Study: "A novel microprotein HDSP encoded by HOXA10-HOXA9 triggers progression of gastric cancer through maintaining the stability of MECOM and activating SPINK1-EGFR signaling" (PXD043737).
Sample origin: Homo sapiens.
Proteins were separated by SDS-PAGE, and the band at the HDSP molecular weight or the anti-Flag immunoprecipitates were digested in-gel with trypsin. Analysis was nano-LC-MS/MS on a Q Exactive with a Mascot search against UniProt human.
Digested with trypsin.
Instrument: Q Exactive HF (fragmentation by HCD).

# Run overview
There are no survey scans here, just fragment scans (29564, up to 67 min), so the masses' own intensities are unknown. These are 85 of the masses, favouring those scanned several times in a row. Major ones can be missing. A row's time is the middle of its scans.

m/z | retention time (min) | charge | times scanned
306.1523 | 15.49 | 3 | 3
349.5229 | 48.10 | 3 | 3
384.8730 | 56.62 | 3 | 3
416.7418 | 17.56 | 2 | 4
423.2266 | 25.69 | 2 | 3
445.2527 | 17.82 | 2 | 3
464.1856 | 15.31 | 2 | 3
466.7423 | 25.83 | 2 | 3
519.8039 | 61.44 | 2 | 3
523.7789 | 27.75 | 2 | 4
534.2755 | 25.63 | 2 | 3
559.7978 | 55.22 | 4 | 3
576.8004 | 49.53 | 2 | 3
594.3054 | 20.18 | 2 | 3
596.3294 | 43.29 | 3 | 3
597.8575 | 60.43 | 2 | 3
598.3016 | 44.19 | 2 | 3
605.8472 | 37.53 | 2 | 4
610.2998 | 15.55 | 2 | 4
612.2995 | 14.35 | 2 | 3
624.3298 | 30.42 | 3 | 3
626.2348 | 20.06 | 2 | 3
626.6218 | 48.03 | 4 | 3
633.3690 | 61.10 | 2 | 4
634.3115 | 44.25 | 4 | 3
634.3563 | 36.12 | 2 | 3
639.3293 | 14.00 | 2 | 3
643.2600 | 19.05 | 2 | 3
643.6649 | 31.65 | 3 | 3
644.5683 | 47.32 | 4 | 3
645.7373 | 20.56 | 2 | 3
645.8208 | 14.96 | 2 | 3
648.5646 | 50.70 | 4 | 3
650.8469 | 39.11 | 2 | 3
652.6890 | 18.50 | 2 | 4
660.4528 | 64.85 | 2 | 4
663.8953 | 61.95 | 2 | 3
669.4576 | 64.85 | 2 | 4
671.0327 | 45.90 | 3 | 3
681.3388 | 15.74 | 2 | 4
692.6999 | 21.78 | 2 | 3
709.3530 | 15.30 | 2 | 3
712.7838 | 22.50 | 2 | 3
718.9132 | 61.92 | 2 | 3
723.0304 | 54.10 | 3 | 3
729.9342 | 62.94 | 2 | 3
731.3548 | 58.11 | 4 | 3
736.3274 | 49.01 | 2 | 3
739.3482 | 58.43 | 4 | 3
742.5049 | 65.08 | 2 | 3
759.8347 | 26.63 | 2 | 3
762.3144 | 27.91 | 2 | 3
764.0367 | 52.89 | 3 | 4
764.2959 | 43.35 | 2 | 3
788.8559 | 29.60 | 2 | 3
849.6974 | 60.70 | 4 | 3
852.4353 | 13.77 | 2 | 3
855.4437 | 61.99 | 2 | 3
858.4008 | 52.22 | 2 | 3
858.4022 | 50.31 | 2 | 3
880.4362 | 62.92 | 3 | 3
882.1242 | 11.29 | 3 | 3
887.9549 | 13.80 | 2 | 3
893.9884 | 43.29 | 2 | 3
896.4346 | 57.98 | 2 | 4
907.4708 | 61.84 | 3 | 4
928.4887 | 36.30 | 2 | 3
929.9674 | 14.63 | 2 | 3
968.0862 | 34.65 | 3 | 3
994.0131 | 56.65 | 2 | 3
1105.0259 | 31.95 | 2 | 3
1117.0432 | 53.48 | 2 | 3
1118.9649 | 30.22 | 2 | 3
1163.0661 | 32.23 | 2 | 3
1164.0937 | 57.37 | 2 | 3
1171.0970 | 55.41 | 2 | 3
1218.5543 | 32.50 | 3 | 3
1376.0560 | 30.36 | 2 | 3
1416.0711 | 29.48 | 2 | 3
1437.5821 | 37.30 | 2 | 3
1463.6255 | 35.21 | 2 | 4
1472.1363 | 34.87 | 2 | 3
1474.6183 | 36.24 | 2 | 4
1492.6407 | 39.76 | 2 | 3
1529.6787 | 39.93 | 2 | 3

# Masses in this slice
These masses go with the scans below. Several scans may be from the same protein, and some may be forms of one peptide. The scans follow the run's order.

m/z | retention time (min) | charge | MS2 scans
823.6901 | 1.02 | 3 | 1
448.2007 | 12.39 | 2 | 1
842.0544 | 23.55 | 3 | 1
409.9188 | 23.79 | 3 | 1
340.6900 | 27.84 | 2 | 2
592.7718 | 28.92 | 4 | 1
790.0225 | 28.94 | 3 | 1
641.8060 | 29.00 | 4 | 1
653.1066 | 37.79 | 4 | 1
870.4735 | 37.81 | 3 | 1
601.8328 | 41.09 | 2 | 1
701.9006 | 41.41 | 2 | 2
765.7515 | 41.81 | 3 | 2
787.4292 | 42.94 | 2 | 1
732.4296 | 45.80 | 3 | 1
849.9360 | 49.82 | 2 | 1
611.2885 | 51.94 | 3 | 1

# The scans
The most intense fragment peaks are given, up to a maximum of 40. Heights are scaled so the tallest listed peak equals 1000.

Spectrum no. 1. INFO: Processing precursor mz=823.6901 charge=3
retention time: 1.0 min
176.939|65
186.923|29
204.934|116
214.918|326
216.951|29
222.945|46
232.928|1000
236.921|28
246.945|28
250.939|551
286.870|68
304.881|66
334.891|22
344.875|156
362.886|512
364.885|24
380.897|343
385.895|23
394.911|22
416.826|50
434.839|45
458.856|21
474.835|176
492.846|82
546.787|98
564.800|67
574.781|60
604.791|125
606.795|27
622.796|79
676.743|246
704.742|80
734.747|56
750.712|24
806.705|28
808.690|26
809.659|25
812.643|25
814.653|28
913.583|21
Peak identities: none
Leading candidate: unidentified

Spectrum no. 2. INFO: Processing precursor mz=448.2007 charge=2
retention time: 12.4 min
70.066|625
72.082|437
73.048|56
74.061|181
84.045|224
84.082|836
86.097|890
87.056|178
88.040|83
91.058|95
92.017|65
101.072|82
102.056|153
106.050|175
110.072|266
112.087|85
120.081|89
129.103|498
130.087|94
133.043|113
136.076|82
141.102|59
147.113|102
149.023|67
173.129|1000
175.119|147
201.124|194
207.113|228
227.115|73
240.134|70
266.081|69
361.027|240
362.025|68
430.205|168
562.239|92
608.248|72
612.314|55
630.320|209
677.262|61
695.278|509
Peak identities:
106.05 → y1 +S
266.08 → y2 +C[+57.0215]
608.25 → y5 +RAD
695.28 → y6 +S
201.12 → b2 +SL
630.32 → b6
88.04 → y1-18
677.26 → y6-18
612.31 → b6-18
173.13 → a2
430.21 → int SRAD
86.10 → immonium L/I
112.09 → immonium R-17
133.04 → immonium C(cam)
Leading candidate: SLSRADC[+57.0215]S
Conf.: 95%

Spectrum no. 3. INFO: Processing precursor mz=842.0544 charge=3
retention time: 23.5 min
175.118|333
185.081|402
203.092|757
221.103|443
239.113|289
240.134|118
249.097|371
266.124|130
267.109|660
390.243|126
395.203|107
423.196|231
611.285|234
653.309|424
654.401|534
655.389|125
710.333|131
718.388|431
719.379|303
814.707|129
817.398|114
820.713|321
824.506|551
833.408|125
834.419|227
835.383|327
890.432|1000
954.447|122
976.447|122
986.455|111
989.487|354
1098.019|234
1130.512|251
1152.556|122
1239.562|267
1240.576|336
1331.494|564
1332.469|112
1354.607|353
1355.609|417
Peak identities:
175.12 → y1 +R
390.24 → y3 +SK
718.39 → y6 +EAQ
833.41 → y7 +D
890.43 → y8 +G
989.49 → y9 +V
1152.56 → y10 +Y
1354.61 → y12 +DS
834.42 → y15(2+) +GQK
267.11 → b2 +HQ[+0.9840]
423.20 → b4 +GV
653.31 → b6 +MV
710.33 → b7 +G
611.29 → y11-18(2+)
249.10 → b2-18
239.11 → a2
395.20 → a4
1355.61 → y12+i
Leading candidate: HQ[+0.9840]GVMVGM[+15.9949]GQKDSYVGDEAQSKR
Conf.: 85%
Alternative assignments: none of these, probability 15%

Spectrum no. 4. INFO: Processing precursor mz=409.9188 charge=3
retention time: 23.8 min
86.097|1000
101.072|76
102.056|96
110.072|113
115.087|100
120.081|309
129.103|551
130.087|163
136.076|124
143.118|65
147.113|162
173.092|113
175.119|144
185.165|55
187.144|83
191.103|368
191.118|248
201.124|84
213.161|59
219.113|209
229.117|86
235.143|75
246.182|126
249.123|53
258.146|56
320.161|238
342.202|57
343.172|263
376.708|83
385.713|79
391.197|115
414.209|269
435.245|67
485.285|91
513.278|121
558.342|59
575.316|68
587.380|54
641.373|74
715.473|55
Peak identities:
147.11 → y1 +K
246.18 → y2 +V
342.20 → b7(2+)
385.71 → b8(2+) +S
435.25 → b9(2+) +V
129.10 → y1-18
130.09 → y1-17
376.71 → b8-18(2+)
258.15 → int ASV
86.10 → immonium L/I
101.07 → immonium Q
Leading candidate: KGVQQAASVLVK
Conf.: 90%

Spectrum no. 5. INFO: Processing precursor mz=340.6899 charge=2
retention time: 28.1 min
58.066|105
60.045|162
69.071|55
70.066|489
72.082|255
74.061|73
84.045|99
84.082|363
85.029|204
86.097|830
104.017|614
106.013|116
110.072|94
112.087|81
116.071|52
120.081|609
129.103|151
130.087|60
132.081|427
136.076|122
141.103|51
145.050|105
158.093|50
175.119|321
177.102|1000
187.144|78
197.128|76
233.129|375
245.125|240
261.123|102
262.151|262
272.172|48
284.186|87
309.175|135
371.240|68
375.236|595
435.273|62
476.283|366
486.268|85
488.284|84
Peak identities: none
Leading candidate: unassigned

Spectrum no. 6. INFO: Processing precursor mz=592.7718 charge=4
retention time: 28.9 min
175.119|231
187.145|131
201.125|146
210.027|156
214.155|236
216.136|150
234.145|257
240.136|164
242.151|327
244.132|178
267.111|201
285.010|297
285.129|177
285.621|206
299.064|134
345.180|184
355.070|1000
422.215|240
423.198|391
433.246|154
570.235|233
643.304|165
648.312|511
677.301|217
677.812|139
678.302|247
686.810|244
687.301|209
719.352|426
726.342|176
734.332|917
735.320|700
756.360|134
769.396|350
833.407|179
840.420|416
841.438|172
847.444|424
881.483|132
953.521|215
Against scan 3, this peptide measures about 156.08 Da lighter. The peaks in common include scan 3's b2 and b4. Moved by the same mass, divided by the ion's charge: that scan's y8 to 734.33 (y7 here), y9 to 833.41 (y8 here), y15(2+) to 756.36 (y14(2+) here).
Peak identities:
234.15 → y2 +SK
433.25 → y4 +AQ
677.30 → y6 +DE
734.33 → y7 +G
833.41 → y8 +V
756.36 → y14(2+)
267.11 → b2 +HQ[+0.9840]
423.20 → b4 +GV
570.24 → b5 +M[+15.9949]
285.62 → b5(2+)
686.81 → b13(2+)
216.14 → y2-18
345.18 → y3-17
678.30 → b13-17(2+)
Leading candidate: HQ[+0.9840]GVM[+15.9949]VGMGQKDSYVGDEAQSK
Conf.: 85%
Alternative assignments: none of these, probability 15%

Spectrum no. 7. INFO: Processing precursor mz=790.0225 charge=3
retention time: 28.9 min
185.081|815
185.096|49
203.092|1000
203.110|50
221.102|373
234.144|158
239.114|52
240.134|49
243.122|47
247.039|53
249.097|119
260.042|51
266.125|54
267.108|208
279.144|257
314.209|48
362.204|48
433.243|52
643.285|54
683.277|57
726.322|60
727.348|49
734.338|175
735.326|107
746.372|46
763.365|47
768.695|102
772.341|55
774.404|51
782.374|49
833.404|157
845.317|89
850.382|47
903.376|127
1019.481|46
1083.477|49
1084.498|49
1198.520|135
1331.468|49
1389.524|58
Same neutral mass as scan 6, at another charge and at about the same time. The peaks in common include that scan's b2, y2, y4, y7 and y8.
Peak identities:
234.14 → y2 +SK
362.20 → y3 +Q
433.24 → y4 +A
734.34 → y7 +GDE
833.40 → y8 +V
1083.48 → y10 +SY
1198.52 → y11 +D
850.38 → y16(2+)
267.11 → b2 +HQ[+0.9840]
726.32 → b7
643.29 → b12(2+)
249.10 → b2-18
239.11 → a2
Leading candidate: HQ[+0.9840]GVM[+15.9949]VGMGQKDSYVGDEAQSK
Conf.: 85%
Alternative assignments: none of these, probability 15%

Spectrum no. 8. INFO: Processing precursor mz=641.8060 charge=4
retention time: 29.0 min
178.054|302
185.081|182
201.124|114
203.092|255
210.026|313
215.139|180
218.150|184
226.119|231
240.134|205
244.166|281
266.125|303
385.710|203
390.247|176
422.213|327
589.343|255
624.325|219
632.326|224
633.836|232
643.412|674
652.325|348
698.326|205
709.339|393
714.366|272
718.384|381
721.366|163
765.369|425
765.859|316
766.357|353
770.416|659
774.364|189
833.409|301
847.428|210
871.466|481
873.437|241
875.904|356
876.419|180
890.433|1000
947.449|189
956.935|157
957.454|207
Peak identities:
390.25 → y3 +SKR
589.34 → y5 +AQ
718.38 → y6 +E
240.13 → y6(3+)
833.41 → y7 +D
890.43 → y8 +G
956.94 → y17(2+)
266.13 → b2 +HQ
422.21 → b4 +GV
652.33 → b6 +MV
709.34 → b7 +G
624.33 → a6
Leading candidate: HQGVMVGMGQK[+57.0215]DSYVGDEAQSKR
Conf.: 25%
Alternative assignments: HQGVMVGM[+57.0215]GQKDSYVGDEAQSKR, probability 5%; none of these, probability 70%
These differ only in where the modification sits.

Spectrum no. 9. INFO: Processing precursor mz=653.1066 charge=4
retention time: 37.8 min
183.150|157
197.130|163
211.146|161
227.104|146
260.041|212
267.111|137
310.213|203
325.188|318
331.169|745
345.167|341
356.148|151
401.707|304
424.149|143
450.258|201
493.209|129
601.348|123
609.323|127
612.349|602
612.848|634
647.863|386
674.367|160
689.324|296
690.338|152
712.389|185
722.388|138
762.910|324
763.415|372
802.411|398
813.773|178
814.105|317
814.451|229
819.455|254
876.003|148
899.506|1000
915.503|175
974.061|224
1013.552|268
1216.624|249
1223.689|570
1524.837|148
Peak identities:
674.37 → y5
899.51 → y7 +PK
450.26 → y7(2+)
1013.55 → y8 +N
1223.69 → y10 +PL
612.35 → y10(2+)
647.86 → y11(2+) +A
712.39 → y12(2+) +E
1524.84 → y13 +T
762.91 → y13(2+)
819.46 → y14(2+) +L
876.00 → y15(2+) +L
974.06 → y17(2+) +PV
813.77 → y21(3+)
183.15 → int PL-28
197.13 → int PV
211.15 → int PL
227.10 → int PE
267.11 → int EH
310.21 → int PVL
325.19 → int PLN
356.15 → int PEE
493.21 → int PEEH
689.32 → int PEEHPV
612.85 → y10(2+)+i
763.42 → y13(2+)+i
814.11 → y21(3+)+i
Leading candidate: VAPEEHPVLLTEAPLNPKANRE[+57.0215]K
Conf.: 20%
Alternative assignments: VAPEEHPVLLTEAPLNPKANREK[+57.0215], probability 5%; VAPEEHPVLLTEAPLNPK[+57.0215]ANREK, probability 5%; none of these, probability 70%
These differ only in where the modification sits.

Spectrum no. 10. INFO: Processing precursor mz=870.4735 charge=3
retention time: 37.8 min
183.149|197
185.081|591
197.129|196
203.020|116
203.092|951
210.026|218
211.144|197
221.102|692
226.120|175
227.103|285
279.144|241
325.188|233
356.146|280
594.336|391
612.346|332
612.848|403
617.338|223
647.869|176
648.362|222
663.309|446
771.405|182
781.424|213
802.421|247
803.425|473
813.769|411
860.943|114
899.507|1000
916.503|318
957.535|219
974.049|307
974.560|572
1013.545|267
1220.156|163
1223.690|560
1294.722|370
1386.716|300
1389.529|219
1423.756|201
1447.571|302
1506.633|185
Peak identities:
617.34 → y5
899.51 → y7 +PK[+57.0215]
1013.55 → y8 +N
1223.69 → y10 +PL
612.35 → y10(2+)
1294.72 → y11 +A
647.87 → y11(2+)
1423.76 → y12 +E
974.05 → y17(2+)
781.42 → y20(3+) +EEH
1220.16 → y21(2+) +P
813.77 → y21(3+)
663.31 → b6
1386.72 → b13
325.19 → int PLN
356.15 → int PEE
612.85 → y10(2+)+i
Leading candidate: VAPEEHPVLLTEAPLNPK[+57.0215]ANREK
Conf.: 40%
Alternative assignments: none of these, probability 60%

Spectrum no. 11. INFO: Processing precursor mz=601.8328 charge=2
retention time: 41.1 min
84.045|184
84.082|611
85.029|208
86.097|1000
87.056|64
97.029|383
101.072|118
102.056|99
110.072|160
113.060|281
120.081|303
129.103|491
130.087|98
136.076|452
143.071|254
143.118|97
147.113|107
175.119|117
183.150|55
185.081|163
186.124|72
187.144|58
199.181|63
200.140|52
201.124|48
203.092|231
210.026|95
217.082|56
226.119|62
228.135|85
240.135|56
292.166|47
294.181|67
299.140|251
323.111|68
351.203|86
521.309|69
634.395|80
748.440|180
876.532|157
Peak identities:
147.11 → y1 +K
294.18 → y2 +F
351.20 → y3 +G
521.31 → y5 +GL
634.40 → y6 +I
748.44 → y7 +N
876.53 → y8 +K
129.10 → y1-18
130.09 → y1-17
299.14 → a2
228.14 → int GLG
84.08 → immonium K-17
86.10 → immonium L/I
87.06 → immonium N
120.08 → immonium F
136.08 → immonium Y
Leading candidate: YYKNIGLGFK
Conf.: 99%

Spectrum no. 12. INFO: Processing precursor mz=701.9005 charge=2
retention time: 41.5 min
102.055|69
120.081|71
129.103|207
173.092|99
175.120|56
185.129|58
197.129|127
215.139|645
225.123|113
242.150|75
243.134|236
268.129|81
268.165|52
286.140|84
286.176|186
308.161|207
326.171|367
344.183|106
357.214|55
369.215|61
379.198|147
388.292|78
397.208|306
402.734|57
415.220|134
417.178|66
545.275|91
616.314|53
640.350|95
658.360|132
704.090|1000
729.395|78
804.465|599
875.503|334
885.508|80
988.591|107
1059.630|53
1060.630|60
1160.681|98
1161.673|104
Peak identities:
388.29 → y3 +KIK
804.47 → y7
402.73 → y7(2+)
875.50 → y8 +A
988.59 → y9 +L
1059.63 → y10 +A
1160.68 → y11 +T
243.13 → b2 +EI
344.18 → b3 +T
415.22 → b4 +A
129.10 → y1-18
225.12 → b2-18
326.17 → b3-18
397.21 → b4-18
102.06 → a1
215.14 → a2
173.09 → int TA
185.13 → int AL
268.13 → int PST-18
268.17 → int ITA-18
286.14 → int PST
286.18 → int ITA
357.21 → int TALA
369.22 → int LAPS
417.18 → int PSTM
545.28 → int PSTMK
658.36 → int PSTMKI
1060.63 → y10+i
Leading candidate: EITALAPSTMKIK
Conf.: 99%

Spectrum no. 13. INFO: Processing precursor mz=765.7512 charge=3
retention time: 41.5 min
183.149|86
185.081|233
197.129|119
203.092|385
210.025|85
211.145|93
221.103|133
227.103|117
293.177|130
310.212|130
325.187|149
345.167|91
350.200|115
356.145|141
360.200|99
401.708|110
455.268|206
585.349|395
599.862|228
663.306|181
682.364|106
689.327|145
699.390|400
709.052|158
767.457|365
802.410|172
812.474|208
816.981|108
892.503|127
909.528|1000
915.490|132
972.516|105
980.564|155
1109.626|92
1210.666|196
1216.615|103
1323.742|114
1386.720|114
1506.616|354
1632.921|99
Peak identities:
360.20 → y3 +ANR
585.35 → y5 +PK
293.18 → y5(2+)
699.39 → y6 +N
350.20 → y6(2+)
812.47 → y7 +L
909.53 → y8 +P
455.27 → y8(2+)
980.56 → y9 +A
1210.67 → y11 +TE
1323.74 → y12 +L
816.98 → y15(2+) +PVL
709.05 → y19(3+)
663.31 → b6
972.52 → b9 +PVL
1386.72 → b13
682.36 → y6-17
892.50 → y8-17
183.15 → int PL-28
197.13 → int PV
211.15 → int PL
227.10 → int PE
310.21 → int PVL
325.19 → int PLN
356.15 → int PEE
689.33 → int PEEHPV
Leading candidate: VAPEEHPVLLTEAPLNPKANR
Conf.: 99%

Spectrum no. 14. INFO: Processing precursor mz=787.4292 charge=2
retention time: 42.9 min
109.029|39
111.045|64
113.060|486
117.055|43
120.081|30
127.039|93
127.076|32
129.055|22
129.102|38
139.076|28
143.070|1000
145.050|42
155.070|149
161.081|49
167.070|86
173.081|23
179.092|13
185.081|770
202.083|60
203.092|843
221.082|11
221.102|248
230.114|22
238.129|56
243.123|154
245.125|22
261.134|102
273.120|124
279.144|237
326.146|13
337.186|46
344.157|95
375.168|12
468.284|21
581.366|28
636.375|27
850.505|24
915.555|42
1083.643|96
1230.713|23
Peak identities:
915.56 → y8
1083.64 → y10 +PA
1230.71 → y11 +F
202.08 → b2 +NS
273.12 → b3 +A
344.16 → b4 +A
129.10 → y1-18
326.15 → b4-18
245.13 → a3
120.08 → immonium F
Leading candidate: NSAAFPAPIEKTISK
Conf.: 80%
Alternative assignments: none of these, probability 20%

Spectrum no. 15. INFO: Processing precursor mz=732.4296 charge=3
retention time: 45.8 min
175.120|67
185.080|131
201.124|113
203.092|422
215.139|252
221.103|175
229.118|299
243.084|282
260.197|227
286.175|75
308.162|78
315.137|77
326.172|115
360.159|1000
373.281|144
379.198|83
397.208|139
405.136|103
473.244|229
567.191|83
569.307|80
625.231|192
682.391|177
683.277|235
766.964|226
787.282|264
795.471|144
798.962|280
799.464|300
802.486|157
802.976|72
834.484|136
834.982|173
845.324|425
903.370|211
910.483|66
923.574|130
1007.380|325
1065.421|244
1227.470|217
Peak identities:
175.12 → y1 +R
569.31 → y5
682.39 → y6 +I
795.47 → y7 +I
923.57 → y8 +K
798.96 → y14(2+)
834.48 → y15(2+) +A
766.96 → y14-64(2+)
802.49 → y15-64(2+)
326.17 → b3-18
397.21 → b4-18
215.14 → a2
799.46 → y14(2+)+i
834.98 → y15(2+)+i
Leading candidate: EITALAPSTM[+15.9949]KIKIIAPPER
Conf.: 90%

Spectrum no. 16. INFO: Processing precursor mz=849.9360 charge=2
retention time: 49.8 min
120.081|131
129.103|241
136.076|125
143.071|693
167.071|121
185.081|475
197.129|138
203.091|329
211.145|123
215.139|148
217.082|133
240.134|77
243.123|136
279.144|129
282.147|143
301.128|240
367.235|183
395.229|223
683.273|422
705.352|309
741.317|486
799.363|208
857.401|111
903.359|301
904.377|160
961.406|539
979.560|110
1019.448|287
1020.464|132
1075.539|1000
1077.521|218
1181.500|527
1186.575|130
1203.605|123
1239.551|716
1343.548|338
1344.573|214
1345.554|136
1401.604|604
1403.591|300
Peak identities: none
Leading candidate: unassigned

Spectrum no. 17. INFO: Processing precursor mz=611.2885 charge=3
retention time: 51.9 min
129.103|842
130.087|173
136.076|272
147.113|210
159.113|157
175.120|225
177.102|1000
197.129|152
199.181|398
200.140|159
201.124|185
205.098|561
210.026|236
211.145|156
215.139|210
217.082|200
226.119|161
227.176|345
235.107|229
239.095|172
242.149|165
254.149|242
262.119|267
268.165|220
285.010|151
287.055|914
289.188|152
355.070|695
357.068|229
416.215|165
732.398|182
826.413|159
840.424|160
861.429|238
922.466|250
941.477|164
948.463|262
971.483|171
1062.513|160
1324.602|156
Peak identities:
147.11 → y1 +K
289.19 → y3 +AA
732.40 → y7
861.43 → y8 +E
948.46 → y9 +S
1062.51 → y10 +N
1324.60 → y12 +DF
205.10 → b2 +GF
262.12 → b3 +G
129.10 → y1-18
130.09 → y1-17
200.14 → y2-18
201.12 → y2-17
177.10 → a2
Leading candidate: GFGFVDFNSEEDAKAAK
Conf.: 99%

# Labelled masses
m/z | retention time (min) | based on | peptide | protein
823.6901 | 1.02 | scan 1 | unknown | -
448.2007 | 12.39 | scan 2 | SLSRADC[+57.0215]S | -
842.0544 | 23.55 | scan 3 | HQ[+0.9840]GVMVGM[+15.9949]GQKDSYVGDEAQSKR | ACTG1 (or a close relative)
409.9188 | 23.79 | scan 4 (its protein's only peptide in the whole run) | KGVQQAASVLVK | HFM1 (rests on one peptide)
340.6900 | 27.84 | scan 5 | unknown | -
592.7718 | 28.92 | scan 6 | HQ[+0.9840]GVM[+15.9949]VGMGQKDSYVGDEAQSK | ACTG1 (or a close relative)
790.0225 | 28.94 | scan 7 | HQ[+0.9840]GVM[+15.9949]VGMGQKDSYVGDEAQSK | ACTG1 (or a close relative)
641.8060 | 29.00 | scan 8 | HQGVMVGMGQK[+57.0215]DSYVGDEAQSKR (only a guess) | ACTG1 (or a close relative), if the peptide is right
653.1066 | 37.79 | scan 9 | VAPEEHPVLLTEAPLNPKANRE[+57.0215]K (only a guess) | ACTG1 (or a close relative), if the peptide is right
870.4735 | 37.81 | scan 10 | VAPEEHPVLLTEAPLNPK[+57.0215]ANREK (only a guess) | ACTG1 (or a close relative), if the peptide is right
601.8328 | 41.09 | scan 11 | YYKNIGLGFK | RPS11
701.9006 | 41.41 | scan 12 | EITALAPSTMKIK | ACTG1 (or a close relative)
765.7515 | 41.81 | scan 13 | VAPEEHPVLLTEAPLNPKANR | ACTG1 (or a close relative)
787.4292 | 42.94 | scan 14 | NSAAFPAPIEKTISK (uncertain) | -
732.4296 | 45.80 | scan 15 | EITALAPSTM[+15.9949]KIKIIAPPER | ACTG1 (or a close relative)
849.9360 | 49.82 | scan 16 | unknown | -
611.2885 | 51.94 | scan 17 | GFGFVDFNSEEDAKAAK | NCL

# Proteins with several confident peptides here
- Scans 3, 6, 7, 12, 13 and 15: 5 peptides of Actin, cytoplasmic 2 (ACTG1, P63261). These scans cover residues 40-62, 96-116 and 316-335 of its 375 residues. Each could also come from a close relative. Scans 8, 9 and 10 may belong here too.